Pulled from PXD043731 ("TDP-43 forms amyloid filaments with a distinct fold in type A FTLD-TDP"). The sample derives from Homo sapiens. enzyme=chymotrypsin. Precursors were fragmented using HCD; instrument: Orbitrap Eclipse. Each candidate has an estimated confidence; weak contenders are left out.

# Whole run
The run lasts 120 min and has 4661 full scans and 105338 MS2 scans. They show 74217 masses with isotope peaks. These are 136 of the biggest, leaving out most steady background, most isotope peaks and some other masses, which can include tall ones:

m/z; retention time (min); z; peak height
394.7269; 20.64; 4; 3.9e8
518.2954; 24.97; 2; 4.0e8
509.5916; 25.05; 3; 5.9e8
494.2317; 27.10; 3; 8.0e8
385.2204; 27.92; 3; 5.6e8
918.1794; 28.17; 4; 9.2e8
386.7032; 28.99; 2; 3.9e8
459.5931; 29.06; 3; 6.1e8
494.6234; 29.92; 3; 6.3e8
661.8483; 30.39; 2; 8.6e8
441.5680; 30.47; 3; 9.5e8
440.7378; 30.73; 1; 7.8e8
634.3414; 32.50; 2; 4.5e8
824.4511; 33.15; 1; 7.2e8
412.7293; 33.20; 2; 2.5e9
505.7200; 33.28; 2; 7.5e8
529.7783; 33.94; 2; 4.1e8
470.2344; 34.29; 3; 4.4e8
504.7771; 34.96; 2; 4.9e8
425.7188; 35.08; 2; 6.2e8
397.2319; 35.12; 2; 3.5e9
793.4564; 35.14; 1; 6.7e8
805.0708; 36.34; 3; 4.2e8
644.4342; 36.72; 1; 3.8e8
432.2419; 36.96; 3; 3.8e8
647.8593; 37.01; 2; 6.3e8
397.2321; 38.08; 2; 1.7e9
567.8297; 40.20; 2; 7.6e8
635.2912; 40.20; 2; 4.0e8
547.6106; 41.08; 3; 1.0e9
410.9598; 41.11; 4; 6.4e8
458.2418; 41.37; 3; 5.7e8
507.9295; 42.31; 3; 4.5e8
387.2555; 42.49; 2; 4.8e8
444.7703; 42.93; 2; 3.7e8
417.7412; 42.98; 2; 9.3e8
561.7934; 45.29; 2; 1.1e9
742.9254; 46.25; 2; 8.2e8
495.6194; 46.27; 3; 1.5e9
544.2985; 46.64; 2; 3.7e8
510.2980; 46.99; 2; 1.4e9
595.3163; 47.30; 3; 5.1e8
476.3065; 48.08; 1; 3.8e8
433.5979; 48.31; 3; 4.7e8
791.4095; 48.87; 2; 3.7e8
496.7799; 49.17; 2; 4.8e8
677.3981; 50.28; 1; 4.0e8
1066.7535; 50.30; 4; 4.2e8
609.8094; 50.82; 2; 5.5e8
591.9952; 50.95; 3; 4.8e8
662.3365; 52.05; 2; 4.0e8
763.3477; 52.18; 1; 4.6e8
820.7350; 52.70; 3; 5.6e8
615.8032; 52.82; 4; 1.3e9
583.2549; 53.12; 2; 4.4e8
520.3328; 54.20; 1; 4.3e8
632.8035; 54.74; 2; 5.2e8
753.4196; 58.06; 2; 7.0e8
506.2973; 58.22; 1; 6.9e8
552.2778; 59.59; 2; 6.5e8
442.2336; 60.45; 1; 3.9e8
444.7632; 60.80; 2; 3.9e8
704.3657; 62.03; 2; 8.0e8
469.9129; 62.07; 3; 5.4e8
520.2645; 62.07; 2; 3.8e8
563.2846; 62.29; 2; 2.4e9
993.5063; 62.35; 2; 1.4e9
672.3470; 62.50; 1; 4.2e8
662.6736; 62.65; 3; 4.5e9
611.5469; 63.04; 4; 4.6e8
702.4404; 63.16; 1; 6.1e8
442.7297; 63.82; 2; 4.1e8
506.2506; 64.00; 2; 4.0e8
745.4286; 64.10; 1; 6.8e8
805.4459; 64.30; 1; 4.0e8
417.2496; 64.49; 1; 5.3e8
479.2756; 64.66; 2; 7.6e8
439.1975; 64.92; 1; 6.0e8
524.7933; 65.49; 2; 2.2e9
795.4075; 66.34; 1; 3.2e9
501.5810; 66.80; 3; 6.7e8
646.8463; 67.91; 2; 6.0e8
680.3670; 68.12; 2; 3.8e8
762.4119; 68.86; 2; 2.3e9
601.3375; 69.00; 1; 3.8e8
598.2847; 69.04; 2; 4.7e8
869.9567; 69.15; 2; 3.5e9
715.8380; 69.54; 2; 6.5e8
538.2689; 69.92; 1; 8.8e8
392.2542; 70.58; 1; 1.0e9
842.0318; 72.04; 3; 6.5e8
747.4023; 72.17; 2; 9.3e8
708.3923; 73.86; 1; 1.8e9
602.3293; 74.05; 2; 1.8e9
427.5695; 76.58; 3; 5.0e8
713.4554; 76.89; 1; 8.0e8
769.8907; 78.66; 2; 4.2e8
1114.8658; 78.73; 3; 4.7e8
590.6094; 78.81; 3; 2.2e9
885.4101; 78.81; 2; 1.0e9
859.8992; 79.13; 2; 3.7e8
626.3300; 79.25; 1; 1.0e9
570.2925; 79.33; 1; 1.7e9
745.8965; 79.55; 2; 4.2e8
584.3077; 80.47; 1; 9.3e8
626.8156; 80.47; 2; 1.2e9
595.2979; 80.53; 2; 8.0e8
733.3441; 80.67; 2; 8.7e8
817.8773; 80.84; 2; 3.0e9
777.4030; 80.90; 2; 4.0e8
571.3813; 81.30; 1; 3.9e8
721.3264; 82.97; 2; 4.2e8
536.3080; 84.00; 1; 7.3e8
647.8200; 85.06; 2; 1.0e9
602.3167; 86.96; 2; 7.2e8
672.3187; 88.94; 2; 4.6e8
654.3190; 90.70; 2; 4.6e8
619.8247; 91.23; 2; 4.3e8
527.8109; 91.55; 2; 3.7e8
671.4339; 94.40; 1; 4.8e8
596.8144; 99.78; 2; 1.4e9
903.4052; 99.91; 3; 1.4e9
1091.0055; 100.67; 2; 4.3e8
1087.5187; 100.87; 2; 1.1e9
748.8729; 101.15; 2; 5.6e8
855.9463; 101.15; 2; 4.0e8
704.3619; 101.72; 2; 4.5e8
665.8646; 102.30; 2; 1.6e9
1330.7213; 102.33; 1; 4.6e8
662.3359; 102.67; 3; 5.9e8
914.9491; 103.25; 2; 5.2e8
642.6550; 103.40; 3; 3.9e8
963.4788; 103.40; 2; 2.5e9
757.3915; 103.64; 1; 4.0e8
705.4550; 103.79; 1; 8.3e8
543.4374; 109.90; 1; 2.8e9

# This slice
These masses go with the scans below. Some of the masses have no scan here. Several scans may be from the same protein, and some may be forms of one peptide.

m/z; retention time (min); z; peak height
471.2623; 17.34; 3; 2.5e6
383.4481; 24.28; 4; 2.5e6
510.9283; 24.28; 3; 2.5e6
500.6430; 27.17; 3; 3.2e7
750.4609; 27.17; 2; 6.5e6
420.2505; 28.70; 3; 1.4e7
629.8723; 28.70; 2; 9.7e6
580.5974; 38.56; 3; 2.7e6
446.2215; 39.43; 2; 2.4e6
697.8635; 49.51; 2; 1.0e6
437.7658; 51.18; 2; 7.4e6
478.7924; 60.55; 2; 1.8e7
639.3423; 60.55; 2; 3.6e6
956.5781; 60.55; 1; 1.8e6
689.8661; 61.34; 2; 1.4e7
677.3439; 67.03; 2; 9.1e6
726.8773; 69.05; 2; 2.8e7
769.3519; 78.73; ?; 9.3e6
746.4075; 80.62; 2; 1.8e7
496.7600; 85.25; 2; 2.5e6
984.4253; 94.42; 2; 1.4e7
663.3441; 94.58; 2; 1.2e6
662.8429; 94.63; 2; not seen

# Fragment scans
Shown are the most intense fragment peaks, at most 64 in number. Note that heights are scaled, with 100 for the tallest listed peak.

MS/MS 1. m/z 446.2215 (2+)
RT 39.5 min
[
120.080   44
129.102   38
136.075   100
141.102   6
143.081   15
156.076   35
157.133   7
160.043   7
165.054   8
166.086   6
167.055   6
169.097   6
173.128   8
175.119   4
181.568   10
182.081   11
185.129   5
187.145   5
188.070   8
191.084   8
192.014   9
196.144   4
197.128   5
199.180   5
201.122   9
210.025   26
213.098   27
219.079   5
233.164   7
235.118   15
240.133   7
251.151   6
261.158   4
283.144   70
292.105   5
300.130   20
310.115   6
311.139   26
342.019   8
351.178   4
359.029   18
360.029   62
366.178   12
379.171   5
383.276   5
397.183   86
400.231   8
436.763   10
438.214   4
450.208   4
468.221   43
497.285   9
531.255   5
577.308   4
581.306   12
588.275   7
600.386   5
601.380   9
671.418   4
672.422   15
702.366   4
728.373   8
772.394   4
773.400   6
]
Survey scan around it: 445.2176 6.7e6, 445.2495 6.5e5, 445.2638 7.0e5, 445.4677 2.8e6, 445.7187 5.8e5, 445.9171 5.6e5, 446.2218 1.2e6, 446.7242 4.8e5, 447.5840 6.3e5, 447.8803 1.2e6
Top candidate: YFIAPSGH
Confidence in the match: 99%
Source protein: Septin-7 (SEPTIN7, Q16181)
Fragment matches: y1+ +H at 156.076, y2+ +G at 213.098, y3+ +S at 300.130, y4+ +P at 397.183, y5+ +A at 468.221, y6+ +I at 581.306, y7+ +F at 728.373, b2+ +YF at 311.139, y4-H2O+ at 379.171, y5-H2O+ at 450.208, a2+ at 283.144, AP-CO internal at 141.102, IA-CO internal at 157.133, AP internal at 169.097, IA internal at 185.129, FI-CO internal at 233.164, FI internal at 261.158, imm(F) at 120.080, imm(Y) at 136.075

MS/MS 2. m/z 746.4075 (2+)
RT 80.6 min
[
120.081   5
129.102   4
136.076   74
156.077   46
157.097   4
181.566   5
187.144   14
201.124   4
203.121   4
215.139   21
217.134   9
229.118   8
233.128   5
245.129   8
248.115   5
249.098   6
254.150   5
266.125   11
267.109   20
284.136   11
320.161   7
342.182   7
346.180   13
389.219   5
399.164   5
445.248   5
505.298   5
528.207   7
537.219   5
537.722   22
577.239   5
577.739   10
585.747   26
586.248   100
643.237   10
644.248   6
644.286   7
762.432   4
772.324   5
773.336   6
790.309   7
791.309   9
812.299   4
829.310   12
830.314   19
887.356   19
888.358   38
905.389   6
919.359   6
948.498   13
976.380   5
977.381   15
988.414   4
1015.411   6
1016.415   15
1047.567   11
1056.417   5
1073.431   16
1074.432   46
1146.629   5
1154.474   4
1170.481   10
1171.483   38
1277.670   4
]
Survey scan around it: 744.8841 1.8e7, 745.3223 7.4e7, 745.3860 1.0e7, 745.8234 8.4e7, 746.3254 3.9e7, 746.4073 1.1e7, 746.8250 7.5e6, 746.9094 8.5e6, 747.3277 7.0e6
Top candidate: TLMVVGESGLGKSTL
Confidence in the match: 90%
Source protein: Septin-7 (SEPTIN7, Q16181) (or a close relative)
Fragment matches: y5+ at 505.298, y8+ +SGL at 762.432, y10+ +GE at 948.498, y11+ +V at 1047.567, y12+ +V at 1146.629, y13+ +M at 1277.670, b2+ +TL at 215.139, b3+ +M at 346.180, b4+ +V at 445.248, a2+ at 187.144

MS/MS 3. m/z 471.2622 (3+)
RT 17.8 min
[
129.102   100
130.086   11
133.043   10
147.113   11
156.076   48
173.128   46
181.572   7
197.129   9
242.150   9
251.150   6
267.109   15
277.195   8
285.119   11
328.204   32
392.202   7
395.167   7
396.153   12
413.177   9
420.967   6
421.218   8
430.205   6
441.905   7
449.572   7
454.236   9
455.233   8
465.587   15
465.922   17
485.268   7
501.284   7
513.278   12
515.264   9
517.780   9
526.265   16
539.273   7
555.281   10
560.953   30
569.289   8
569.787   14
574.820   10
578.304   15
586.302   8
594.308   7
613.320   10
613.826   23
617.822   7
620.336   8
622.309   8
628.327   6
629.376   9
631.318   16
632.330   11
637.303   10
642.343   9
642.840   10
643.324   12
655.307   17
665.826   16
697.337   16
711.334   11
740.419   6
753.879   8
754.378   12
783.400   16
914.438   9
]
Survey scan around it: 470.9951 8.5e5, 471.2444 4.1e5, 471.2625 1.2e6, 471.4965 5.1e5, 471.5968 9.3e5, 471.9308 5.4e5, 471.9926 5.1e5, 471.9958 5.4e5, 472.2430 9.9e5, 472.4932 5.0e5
Top candidate: KKQIMKEIQEH
Confidence in the match: 99%
Source protein: Septin-7 (SEPTIN7, Q16181)
Fragment matches: y1+ +H at 156.076, y2+ +E at 285.119, y3+ +Q at 413.177, y4+ +I at 526.265, y5+ +E at 655.307, y6+ +K at 783.400, y6++ at 392.202, y7+ +M at 914.438, y10++ +KQI at 642.343, b2++ +KK at 129.102, b5+ +QIM at 629.376, y2-H2O+ at 267.109, y3-H2O+ at 395.167, y3-NH3+ at 396.153, y9-H2O++ at 569.289, y9-NH3++ at 569.787, b10-NH3++ at 620.336, prec-NH3+++ at 465.587, QI internal at 242.150, KQIM internal at 501.284, prec-NH3+++ iso1 at 465.922, y10++ iso1 at 642.840

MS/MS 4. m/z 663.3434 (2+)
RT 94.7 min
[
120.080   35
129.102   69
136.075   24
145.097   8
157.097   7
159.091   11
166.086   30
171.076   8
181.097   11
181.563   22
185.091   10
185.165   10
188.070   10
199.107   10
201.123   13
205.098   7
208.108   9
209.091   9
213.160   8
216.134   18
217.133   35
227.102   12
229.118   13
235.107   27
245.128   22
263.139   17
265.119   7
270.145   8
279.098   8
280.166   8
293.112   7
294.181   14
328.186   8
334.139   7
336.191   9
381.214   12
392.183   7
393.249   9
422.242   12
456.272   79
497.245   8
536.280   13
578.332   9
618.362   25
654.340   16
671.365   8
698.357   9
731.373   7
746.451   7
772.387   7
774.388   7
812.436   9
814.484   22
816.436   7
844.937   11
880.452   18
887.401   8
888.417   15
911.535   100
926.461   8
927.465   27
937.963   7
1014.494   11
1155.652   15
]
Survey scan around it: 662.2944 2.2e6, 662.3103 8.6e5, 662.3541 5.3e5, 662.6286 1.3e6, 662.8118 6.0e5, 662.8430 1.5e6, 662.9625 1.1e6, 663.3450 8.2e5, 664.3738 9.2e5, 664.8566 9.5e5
Top candidate: QPVIDYIDSKF with an M+1 precursor
Confidence in the match: 95%
Source protein: Septin-7 (SEPTIN7, Q16181)
Fragment matches: y1+ +F at 166.086, y2+ +K at 294.181, y3+ +S at 381.214, y6+ +YID at 772.387, b2-H2O+ at 208.108, b2-NH3+ at 209.091, b6-H2O+ at 698.357, b8-H2O+ at 926.461, imm(F) at 120.080, imm(Y) at 136.075, b8-H2O+ iso1 at 927.465

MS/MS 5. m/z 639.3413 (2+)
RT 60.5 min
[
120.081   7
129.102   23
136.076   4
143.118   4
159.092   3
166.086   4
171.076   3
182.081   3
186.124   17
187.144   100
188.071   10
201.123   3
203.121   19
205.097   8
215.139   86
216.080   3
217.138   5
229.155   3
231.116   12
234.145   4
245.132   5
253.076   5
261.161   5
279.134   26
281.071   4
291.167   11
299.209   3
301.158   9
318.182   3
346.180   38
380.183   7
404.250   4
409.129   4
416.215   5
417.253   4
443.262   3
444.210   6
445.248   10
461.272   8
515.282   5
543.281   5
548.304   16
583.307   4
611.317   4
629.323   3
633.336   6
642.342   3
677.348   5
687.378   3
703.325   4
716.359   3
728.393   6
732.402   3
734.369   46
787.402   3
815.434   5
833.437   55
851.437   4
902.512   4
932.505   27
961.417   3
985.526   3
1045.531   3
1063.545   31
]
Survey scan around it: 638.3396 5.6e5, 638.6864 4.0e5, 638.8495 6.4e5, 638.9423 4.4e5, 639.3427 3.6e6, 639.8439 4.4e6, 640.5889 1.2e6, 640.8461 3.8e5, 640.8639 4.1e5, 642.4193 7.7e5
Relative to scan 2, this peptide measures about 214.13 Da lighter. Shared peaks include scan 2's b2+, b3+ and b4+. Moved by the same mass: that scan's y5+ to 291.167 (y3+ here), y8+ to 548.304 (y6+ here), y10+ to 734.369 (y8+ here), y11+ to 833.437 (y9+ here), y12+ to 932.505 (y10+ here).
Top candidate: TLMVVGESGLGKS
Confidence in the match: 99%
Source protein: Septin-7 (SEPTIN7, Q16181) (or a close relative)
Fragment matches: y2+ +KS at 234.145, y3+ +G at 291.167, y4+ +L at 404.250, y5+ +G at 461.272, y6+ +S at 548.304, y7+ +E at 677.348, y8+ +G at 734.369, y9+ +V at 833.437, y10+ +V at 932.505, y11+ +M at 1063.545, b2+ +TL at 215.139, b3+ +M at 346.180, b4+ +V at 445.248, y5-H2O+ at 443.262, y8-H2O+ at 716.359, y9-H2O+ at 815.434, y11-H2O+ at 1045.531, a2+ at 187.144, a3+ at 318.182, a4+ at 417.253, GK internal at 186.124, MV-CO internal at 203.121, LM-CO internal at 217.138, MV internal at 231.116, LM internal at 245.132, LGK internal at 299.209

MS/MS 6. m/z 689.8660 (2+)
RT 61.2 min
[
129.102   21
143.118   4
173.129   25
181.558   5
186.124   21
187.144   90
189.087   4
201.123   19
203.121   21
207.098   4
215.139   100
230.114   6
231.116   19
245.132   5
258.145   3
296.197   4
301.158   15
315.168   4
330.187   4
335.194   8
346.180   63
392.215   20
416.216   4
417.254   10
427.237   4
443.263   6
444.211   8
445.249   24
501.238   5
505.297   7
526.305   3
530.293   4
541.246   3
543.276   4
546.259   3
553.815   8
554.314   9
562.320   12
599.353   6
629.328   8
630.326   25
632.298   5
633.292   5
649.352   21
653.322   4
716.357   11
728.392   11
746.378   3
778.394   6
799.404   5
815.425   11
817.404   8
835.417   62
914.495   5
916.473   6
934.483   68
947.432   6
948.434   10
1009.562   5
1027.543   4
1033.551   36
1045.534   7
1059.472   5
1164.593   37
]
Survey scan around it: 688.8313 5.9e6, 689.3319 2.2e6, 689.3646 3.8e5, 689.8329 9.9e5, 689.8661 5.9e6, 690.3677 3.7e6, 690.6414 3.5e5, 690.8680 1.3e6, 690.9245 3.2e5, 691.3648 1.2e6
Relative to scan 5, this peptide measures about 101.05 Da heavier. Recurring here: scan 5's b2+, b3+ and b4+. Moved by the same mass: scan 5's y2+ to 335.194 (y3+ here), y3+ to 392.215 (y4+ here), y4+ to 505.297 (y5+ here), y5+ to 562.320 (y6+ here), y6+ to 649.352 (y7+ here).
Top candidate: TLMVVGESGLGKST
Confidence in the match: 99%
Source protein: Septin-7 (SEPTIN7, Q16181) (or a close relative)
Fragment matches: y2+ +ST at 207.098, y3+ +K at 335.194, y4+ +G at 392.215, y5+ +L at 505.297, y6+ +G at 562.320, y7+ +S at 649.352, y8+ +E at 778.394, y9+ +G at 835.417, y10+ +V at 934.483, y11+ +V at 1033.551, y12+ +M at 1164.593, b2+ +TL at 215.139, b3+ +M at 346.180, b4+ +V at 445.249, y2-H2O+ at 189.087, y10-H2O+ at 916.473, b4-H2O+ at 427.237, b5-H2O+ at 526.305, b8-H2O+ at 799.404, a2+ at 187.144, a4+ at 417.254, GK internal at 186.124, MV-CO internal at 203.121, MV internal at 231.116, LM internal at 245.132, SGL internal at 258.145, SGLG internal at 315.168, MVV internal at 330.187

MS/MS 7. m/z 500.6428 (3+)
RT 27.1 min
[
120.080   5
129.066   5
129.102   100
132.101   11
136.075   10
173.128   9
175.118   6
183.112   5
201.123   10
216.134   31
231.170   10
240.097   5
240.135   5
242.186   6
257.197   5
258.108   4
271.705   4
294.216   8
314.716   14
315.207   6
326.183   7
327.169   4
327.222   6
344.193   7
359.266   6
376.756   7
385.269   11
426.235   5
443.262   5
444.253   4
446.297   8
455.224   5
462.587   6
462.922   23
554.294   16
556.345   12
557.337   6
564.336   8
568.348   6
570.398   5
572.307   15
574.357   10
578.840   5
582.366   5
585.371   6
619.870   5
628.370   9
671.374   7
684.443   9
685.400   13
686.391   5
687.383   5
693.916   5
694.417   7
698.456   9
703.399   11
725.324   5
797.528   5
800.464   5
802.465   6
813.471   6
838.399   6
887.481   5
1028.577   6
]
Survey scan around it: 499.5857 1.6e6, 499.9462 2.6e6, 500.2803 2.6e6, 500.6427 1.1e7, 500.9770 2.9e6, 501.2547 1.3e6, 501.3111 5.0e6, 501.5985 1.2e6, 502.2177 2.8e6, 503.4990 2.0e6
Top candidate: IKKTVQVEQSKVL
Confidence in the match: 99%
Source protein: Septin-7 (SEPTIN7, Q16181)
Fragment matches: y1+ +L at 132.101, y2+ +V at 231.170, y3+ +K at 359.266, y4+ +S at 446.297, y5+ +Q at 574.357, y6+ +E at 703.399, y7+ +V at 802.465, y12++ at 693.916, b2+ +IK at 242.186, b5+ +KTV at 570.398, b6+ +Q at 698.456, b7+ +V at 797.528, y5-H2O+ at 556.345, QSK-H2O internal at 326.183, QSK internal at 344.193, QSKV internal at 443.262, y12++ iso1 at 694.417

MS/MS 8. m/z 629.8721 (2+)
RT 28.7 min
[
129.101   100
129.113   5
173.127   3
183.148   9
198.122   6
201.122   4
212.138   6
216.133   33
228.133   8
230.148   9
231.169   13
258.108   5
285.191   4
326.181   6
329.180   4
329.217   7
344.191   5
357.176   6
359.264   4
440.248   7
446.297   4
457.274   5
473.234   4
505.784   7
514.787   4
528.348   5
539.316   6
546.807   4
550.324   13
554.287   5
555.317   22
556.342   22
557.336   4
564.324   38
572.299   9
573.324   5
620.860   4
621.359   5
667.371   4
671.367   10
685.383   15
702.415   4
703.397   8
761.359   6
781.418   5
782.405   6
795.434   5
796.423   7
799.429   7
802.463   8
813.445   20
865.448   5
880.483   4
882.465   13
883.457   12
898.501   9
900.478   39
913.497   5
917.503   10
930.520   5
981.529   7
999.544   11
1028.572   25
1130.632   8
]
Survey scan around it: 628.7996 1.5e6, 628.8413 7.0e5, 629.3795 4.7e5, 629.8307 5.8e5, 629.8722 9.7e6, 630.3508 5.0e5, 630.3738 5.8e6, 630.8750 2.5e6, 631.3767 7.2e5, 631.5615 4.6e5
Against scan 7, this peptide measures about 241.18 Da lighter. Shared peaks include that scan's y2+, y3+, y4+, y6+ and y7+. Shifted by that mass: that scan's b5+ to 329.217 (b3+ here), b6+ to 457.274 (b4+ here), b7+ to 556.342 (b5+ here).
Top candidate: KTVQVEQSKVL
Confidence in the match: 99%
Source protein: Septin-7 (SEPTIN7, Q16181)
Fragment matches: y2+ +VL at 231.169, y3+ +K at 359.264, y4+ +S at 446.297, y6+ +EQ at 703.397, y7+ +V at 802.463, y8+ +Q at 930.520, y10+ +TV at 1130.632, b2+ +KT at 230.148, b3+ +V at 329.217, b4+ +Q at 457.274, b5+ +V at 556.342, b6+ +E at 685.383, b7+ +Q at 813.445, b8+ +S at 900.478, b9+ +K at 1028.572, b9++ at 514.787, b10++ +V at 564.324, y5-NH3+ at 557.336, y8-NH3+ at 913.497, b2-H2O+ at 212.138, b4-NH3+ at 440.248, b5-NH3+ at 539.316, b6-H2O+ at 667.371, b7-H2O+ at 795.434, b7-NH3+ at 796.423, b8-H2O+ at 882.465, b8-NH3+ at 883.457, b9-H2O++ at 505.784, b10-H2O++ at 555.317, a5+ at 528.348, prec-H2O++ at 620.860, prec-NH3++ at 621.359, TV-CO internal at 173.127, SK-H2O internal at 198.122, TV internal at 201.122, SK internal at 216.133, VQ internal at 228.133, EQ internal at 258.108, QSK-H2O internal at 326.181, TVQ internal at 329.180, QSK internal at 344.191, QVE internal at 357.176, EQSK internal at 473.234

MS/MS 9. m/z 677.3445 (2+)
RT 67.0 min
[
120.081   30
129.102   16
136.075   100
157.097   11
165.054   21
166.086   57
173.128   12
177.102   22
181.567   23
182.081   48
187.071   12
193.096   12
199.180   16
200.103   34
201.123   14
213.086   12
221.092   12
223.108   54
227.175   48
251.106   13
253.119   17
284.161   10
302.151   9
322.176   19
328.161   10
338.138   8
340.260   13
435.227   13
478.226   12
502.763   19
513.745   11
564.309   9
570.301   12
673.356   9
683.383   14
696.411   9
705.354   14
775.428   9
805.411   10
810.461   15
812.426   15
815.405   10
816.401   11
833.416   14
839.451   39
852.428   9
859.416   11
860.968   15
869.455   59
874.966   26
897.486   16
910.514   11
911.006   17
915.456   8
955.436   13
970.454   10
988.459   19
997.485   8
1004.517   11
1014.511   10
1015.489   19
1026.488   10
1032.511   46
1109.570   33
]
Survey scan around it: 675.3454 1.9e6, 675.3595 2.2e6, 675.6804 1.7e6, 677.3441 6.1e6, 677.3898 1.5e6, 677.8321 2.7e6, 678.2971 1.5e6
Top candidate: AQQKNLEGYVGF
Confidence in the match: 99%
Source protein: Septin-7 (SEPTIN7, Q16181)
Fragment matches: y1+ +F at 166.086, y2+ +G at 223.108, y3+ +V at 322.176, b2+ +AQ at 200.103, b3+ +Q at 328.161, b5+ +KN at 570.301, b6+ +L at 683.383, b7+ +E at 812.426, b8+ +G at 869.455, b8++ at 435.227, b9+ +Y at 1032.511, b8-NH3+ at 852.428, b9-NH3+ at 1015.489, a9+ at 1004.517, VG-CO internal at 129.102, VG internal at 157.097, EG internal at 187.071, GY-CO internal at 193.096, GY internal at 221.092, imm(F) at 120.081, imm(Y) at 136.075

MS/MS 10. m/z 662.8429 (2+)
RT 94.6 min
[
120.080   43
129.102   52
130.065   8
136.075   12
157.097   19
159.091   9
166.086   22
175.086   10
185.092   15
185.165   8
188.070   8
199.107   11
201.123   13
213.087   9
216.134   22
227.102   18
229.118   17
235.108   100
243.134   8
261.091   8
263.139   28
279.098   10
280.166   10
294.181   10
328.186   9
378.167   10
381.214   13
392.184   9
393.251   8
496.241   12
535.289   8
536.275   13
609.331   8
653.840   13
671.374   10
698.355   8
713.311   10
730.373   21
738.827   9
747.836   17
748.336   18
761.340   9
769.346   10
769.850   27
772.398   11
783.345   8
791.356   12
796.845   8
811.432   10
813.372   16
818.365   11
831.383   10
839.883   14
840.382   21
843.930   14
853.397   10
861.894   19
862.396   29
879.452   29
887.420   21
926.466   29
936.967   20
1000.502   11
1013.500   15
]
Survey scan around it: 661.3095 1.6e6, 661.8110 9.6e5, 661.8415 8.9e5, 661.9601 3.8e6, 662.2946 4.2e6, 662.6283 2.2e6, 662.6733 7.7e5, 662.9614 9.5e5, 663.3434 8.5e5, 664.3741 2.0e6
Top candidate: QPVIDYIDSKF
Confidence in the match: 99%
Source protein: Septin-7 (SEPTIN7, Q16181)
Fragment matches: y1+ +F at 166.086, y2+ +K at 294.181, y3+ +S at 381.214, y4+ +D at 496.241, y5+ +I at 609.331, y6+ +Y at 772.398, y7+ +D at 887.420, y8+ +I at 1000.502, b5-H2O+ at 535.289, b5-NH3+ at 536.275, b6-H2O+ at 698.355, b7-H2O+ at 811.432, b8-H2O+ at 926.466, b9-H2O+ at 1013.500, prec-H2O++ at 653.840, VID internal at 328.186, IDY internal at 392.184, imm(F) at 120.080, imm(Y) at 136.075

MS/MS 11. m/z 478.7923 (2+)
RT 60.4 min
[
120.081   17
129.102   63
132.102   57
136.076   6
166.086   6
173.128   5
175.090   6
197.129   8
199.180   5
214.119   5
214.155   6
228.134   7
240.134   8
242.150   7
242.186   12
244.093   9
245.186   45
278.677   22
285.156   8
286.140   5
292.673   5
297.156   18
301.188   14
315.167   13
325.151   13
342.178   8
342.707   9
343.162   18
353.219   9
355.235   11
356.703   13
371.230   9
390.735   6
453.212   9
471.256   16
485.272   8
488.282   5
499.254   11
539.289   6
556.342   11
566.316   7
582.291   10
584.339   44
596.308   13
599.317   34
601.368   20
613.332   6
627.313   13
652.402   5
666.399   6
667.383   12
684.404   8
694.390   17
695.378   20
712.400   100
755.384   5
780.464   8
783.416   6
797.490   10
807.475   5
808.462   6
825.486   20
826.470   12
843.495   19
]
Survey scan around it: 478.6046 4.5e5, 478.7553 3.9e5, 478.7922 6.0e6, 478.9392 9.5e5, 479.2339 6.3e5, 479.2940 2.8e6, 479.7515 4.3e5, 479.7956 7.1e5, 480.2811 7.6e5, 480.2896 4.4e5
Top candidate: IKEGGVQLL
Confidence in the match: 90%
Next best: KEGGVQLLL, 10%
Source protein: Septin-7 (SEPTIN7, Q16181)
Fragment matches under the best match: y1+ +L at 132.102, y2+ +L at 245.186, y8+ at 843.495, b2+ +IK at 242.186, b3+ +E at 371.230, b5+ +GG at 485.272, b6+ +V at 584.339, b6++ at 292.673, b7+ +Q at 712.400, b7++ at 356.703, b8+ +L at 825.486, y3-H2O+ at 355.235, y8-NH3+ at 826.470, b3-H2O+ at 353.219, b7-H2O+ at 694.390, b7-NH3+ at 695.378, b8-H2O+ at 807.475, b8-NH3+ at 808.462, a6+ at 556.342, a7+ at 684.404, a8+ at 797.490, GGV internal at 214.119, QL-CO internal at 214.155, VQ internal at 228.134, QL internal at 242.150, EGG internal at 244.093, GVQ internal at 285.156, KEG-H2O internal at 297.156, KEG internal at 315.167, GGVQ internal at 342.178, EGGV internal at 343.162

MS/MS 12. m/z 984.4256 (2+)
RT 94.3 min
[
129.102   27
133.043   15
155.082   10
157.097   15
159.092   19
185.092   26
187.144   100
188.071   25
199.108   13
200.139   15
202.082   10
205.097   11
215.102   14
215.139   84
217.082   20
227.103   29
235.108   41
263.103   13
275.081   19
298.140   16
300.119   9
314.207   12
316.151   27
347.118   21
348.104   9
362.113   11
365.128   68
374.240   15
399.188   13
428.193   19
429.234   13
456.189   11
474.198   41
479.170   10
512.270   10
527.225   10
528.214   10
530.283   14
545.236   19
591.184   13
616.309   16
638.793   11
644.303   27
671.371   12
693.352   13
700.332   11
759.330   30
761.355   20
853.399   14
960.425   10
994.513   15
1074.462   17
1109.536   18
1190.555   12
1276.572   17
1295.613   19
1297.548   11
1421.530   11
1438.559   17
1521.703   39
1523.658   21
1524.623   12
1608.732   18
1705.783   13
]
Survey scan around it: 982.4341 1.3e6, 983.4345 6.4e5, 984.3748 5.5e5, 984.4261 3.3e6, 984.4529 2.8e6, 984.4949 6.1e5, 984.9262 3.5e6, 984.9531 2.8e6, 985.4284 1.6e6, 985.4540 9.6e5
Top candidate: TIVDTPGFGDAVDNSNC[+57.0215]W
Confidence in the match: 90%
Source protein: Septin-7 (SEPTIN7, Q16181)
Fragment matches: y1+ +W at 205.097, y2+ +C[+57.0215] at 365.128, y3+ +N at 479.170, y13+ at 1438.559, b2+ +TI at 215.139, b3+ +V at 314.207, b4+ +D at 429.234, b5+ +T at 530.283, y2-H2O+ at 347.118, y13-NH3+ at 1421.530, b5-H2O+ at 512.270, a2+ at 187.144, VDT-H2O internal at 298.140, VDT internal at 316.151, SNC[+57.0215] internal at 362.113, PGFGD internal at 474.198, PGFGDA internal at 545.236, imm(C(cam)) at 133.043, imm(W) at 159.092

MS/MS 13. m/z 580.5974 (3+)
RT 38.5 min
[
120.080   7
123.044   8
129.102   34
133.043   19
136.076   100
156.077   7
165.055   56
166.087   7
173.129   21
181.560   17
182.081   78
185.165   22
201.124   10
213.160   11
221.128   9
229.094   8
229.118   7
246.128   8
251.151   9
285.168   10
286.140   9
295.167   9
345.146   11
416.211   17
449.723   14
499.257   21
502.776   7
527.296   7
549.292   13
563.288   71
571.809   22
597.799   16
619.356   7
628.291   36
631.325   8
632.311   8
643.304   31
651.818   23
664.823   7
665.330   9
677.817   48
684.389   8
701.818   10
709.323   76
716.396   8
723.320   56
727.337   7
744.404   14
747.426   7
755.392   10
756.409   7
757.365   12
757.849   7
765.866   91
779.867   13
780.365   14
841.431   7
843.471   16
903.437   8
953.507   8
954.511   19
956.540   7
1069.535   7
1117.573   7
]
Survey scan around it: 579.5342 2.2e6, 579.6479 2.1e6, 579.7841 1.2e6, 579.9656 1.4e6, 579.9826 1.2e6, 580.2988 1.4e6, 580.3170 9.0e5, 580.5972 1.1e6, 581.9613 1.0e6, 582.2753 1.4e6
Top candidate: RQMPDNRVQC[+57.0215]C[+57.0215]LY
Confidence in the match: 99%
Source protein: Septin-7 (SEPTIN7, Q16181)
Fragment matches: y1+ +Y at 182.081, y2+ +L at 295.167, b2+ +RQ at 285.168, b3+ +M at 416.211, b5+ +PD at 628.291, b7++ +NR at 449.723, b8++ +V at 499.257, b9++ +Q at 563.288, b10++ +C[+57.0215] at 643.304, b11++ +C[+57.0215] at 723.320, b12++ +L at 779.867, imm(C(cam)) at 133.043, imm(Y) at 136.076, b12++ iso1 at 780.365

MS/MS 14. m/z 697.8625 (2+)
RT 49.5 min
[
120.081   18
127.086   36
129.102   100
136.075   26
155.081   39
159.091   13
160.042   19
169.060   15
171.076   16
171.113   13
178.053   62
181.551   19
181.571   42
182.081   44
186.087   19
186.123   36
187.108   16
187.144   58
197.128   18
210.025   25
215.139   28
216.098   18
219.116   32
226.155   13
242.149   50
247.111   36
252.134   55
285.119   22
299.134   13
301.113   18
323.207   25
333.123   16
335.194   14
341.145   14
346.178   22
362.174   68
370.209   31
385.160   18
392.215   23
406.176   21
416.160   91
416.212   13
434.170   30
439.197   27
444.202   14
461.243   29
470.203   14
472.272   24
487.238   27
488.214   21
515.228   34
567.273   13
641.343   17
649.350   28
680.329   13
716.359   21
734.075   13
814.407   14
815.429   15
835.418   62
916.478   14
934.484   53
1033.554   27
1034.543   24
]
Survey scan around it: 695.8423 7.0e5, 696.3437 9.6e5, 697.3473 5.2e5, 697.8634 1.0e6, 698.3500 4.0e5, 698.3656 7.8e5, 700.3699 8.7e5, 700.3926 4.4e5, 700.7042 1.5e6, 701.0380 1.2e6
Compared with scan 6, this peptide measures about 15.99 Da heavier. Shared peaks include that scan's b2+, y3+, y4+, y7+, y9+, y10+ and y11+. Moved by the same mass: that scan's b3+ to 362.174, b4+ to 461.243.
Top candidate: TLM[+15.9949]VVGESGLGKST
Confidence in the match: 99%
Source protein: Septin-7 (SEPTIN7, Q16181) (or a close relative)
Fragment matches: y3+ +KST at 335.194, y4+ +G at 392.215, y7+ +SGL at 649.350, y9+ +GE at 835.418, y10+ +V at 934.484, y11+ +V at 1033.554, b2+ +TL at 215.139, b3+ +M[+15.9949] at 362.174, b4+ +V at 461.243, y10-H2O+ at 916.478, b2-H2O+ at 197.128, a2+ at 187.144, M[+15.9949]VV internal at 346.178

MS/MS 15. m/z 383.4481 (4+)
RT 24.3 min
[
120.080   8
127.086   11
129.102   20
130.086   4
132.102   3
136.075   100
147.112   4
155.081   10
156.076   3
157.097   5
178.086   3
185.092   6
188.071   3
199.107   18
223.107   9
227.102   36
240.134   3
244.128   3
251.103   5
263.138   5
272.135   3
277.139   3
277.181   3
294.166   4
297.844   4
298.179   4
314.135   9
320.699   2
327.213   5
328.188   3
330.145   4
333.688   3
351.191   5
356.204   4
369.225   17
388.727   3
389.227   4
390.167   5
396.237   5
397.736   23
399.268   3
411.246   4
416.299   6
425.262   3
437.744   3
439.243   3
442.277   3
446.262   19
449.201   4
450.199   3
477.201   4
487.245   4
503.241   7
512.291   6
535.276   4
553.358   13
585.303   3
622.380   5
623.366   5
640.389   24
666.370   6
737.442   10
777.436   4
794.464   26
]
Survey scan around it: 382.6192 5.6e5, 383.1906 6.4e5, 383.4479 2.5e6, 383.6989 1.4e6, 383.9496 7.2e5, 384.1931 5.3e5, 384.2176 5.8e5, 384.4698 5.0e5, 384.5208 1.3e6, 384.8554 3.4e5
Top candidate: YSPEYPGPSHRIK
Confidence in the match: 99%
Source protein: Septin-7 (SEPTIN7, Q16181)
Fragment matches: y1+ +K at 147.112, y3+ +RI at 416.299, y4+ +H at 553.358, y4++ at 277.181, y5+ +S at 640.389, y5++ at 320.699, y6+ +P at 737.442, y6++ at 369.225, y7+ +G at 794.464, y7++ at 397.736, y8++ +P at 446.262, y8+++ at 297.844, b2+ +YS at 251.103, b4+ +PE at 477.201, y1-H2O+ at 129.102, y1-NH3+ at 130.086, y3-NH3+ at 399.268, y5-H2O+ at 622.380, y5-NH3+ at 623.366, y7-NH3+ at 777.436, y7-H2O++ at 388.727, y8-NH3++ at 437.744, b3-H2O+ at 330.145, a2+ at 223.107, a4+ at 449.201, PG-CO internal at 127.086, PG internal at 155.081, SP-CO internal at 157.097, SP internal at 185.092, PE-CO internal at 199.107, PE internal at 227.102, HR internal at 294.166, SPE internal at 314.135, PEY internal at 390.167, imm(Y) at 136.075, y8+++ iso1 at 298.179

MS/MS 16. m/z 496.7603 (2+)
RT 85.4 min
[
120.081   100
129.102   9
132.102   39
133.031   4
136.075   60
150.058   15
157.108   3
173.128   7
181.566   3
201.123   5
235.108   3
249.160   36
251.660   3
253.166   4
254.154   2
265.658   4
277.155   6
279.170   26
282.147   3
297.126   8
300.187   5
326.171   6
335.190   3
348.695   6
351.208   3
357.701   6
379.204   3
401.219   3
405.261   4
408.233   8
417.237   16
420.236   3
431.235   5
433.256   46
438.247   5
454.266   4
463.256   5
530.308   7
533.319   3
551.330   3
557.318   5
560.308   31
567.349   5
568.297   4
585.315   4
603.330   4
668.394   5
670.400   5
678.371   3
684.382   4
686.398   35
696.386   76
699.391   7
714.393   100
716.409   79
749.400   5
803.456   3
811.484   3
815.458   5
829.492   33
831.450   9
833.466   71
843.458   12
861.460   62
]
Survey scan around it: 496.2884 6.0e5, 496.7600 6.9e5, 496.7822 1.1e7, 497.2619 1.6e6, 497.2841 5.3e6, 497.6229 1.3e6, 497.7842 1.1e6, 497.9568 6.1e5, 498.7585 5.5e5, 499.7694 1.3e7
Top candidate: KPLDIEFM
Confidence in the match: 95%
Source protein: Septin-7 (SEPTIN7, Q16181)
Fragment matches: y1+ +M at 150.058, y2+ +F at 297.126, b4+ at 454.266, b5+ +I at 567.349, b6+ +E at 696.386, b6++ at 348.695, b7+ +F at 843.458, a6+ at 668.394, PLD internal at 326.171, PLDIE internal at 568.297, imm(F) at 120.081

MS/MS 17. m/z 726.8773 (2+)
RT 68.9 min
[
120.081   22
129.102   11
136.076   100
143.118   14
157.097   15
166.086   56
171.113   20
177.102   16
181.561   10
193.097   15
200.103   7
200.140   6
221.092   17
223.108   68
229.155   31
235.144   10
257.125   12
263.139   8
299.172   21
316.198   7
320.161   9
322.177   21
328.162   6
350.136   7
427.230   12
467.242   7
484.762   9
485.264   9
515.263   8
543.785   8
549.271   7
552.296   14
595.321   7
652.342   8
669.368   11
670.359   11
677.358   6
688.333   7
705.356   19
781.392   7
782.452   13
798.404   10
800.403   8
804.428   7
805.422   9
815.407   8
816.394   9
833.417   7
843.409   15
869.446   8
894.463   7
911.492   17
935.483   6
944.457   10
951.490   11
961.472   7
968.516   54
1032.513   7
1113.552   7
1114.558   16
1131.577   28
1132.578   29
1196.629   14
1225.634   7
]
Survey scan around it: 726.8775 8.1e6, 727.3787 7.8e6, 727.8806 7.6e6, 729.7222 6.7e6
Against scan 9, the neutral mass is about 99.07 Da heavier. The peaks in common include scan 9's y1+, y2+ and y3+. Shifted by that mass: that scan's b2+ to 299.172 (b3+ here), b3+ to 427.230 (b4+ here), b5+ to 669.368 (b6+ here), b6+ to 782.452 (b7+ here), b7+ to 911.492 (b8+ here).
Top candidate: VAQQKNLEGYVGF
Confidence in the match: 99%
Source protein: Septin-7 (SEPTIN7, Q16181)
Fragment matches: y1+ +F at 166.086, y2+ +G at 223.108, y3+ +V at 322.177, b2+ +VA at 171.113, b3+ +Q at 299.172, b4+ +Q at 427.230, b6+ +KN at 669.368, b7+ +L at 782.452, b8+ +E at 911.492, b9+ +G at 968.516, b9++ at 484.762, b10+ +Y at 1131.577, b6-NH3+ at 652.342, b8-NH3+ at 894.463, b9-NH3+ at 951.490, b10-NH3+ at 1114.558, a2+ at 143.118, VG-CO internal at 129.102, VG internal at 157.097, GY-CO internal at 193.097, AQ internal at 200.103, GY internal at 221.092, YV-CO internal at 235.144, QQ internal at 257.125, YV internal at 263.139, GYV internal at 320.161, AQQ internal at 328.162, EGY internal at 350.136, imm(F) at 120.081, imm(Y) at 136.076, b9++ iso1 at 485.264, b10+ iso1 at 1132.578

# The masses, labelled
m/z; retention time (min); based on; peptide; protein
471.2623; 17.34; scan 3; KKQIMKEIQEH; SEPTIN7
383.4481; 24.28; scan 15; YSPEYPGPSHRIK; SEPTIN7
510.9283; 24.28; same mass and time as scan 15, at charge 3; YSPEYPGPSHRIK; SEPTIN7
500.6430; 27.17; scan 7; IKKTVQVEQSKVL; SEPTIN7
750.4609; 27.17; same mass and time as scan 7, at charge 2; IKKTVQVEQSKVL; SEPTIN7
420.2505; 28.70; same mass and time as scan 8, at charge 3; KTVQVEQSKVL; SEPTIN7
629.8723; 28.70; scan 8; KTVQVEQSKVL; SEPTIN7
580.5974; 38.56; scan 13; RQMPDNRVQC[+57.0215]C[+57.0215]LY; SEPTIN7
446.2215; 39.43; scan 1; YFIAPSGH; SEPTIN7
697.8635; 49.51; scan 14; TLM[+15.9949]VVGESGLGKST; SEPTIN7 (or a close relative)
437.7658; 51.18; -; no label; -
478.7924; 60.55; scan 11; IKEGGVQLL; SEPTIN7
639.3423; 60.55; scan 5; TLMVVGESGLGKS; SEPTIN7 (or a close relative)
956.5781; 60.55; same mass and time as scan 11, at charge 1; IKEGGVQLL; SEPTIN7
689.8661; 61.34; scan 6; TLMVVGESGLGKST; SEPTIN7 (or a close relative)
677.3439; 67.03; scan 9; AQQKNLEGYVGF; SEPTIN7
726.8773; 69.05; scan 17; VAQQKNLEGYVGF; SEPTIN7
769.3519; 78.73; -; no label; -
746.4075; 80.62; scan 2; TLMVVGESGLGKSTL; SEPTIN7 (or a close relative)
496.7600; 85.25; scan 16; KPLDIEFM; SEPTIN7
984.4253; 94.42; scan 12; TIVDTPGFGDAVDNSNC[+57.0215]W; SEPTIN7
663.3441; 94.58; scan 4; QPVIDYIDSKF with an M+1 precursor; SEPTIN7
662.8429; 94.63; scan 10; QPVIDYIDSKF; SEPTIN7

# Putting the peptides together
- Scans 1, 2, 3, 4, 5, 6, 7, 8, 9, 10, 11, 12, 13, 14, 15, 16 and 17: 15 peptides of Septin-7 (SEPTIN7, Q16181). These scans cover residues 21-33, 52-66, 76-108, 110-138, 151-170, 173-180 and 208-218 of its 437 residues. 3 of the peptides could also come from a close relative.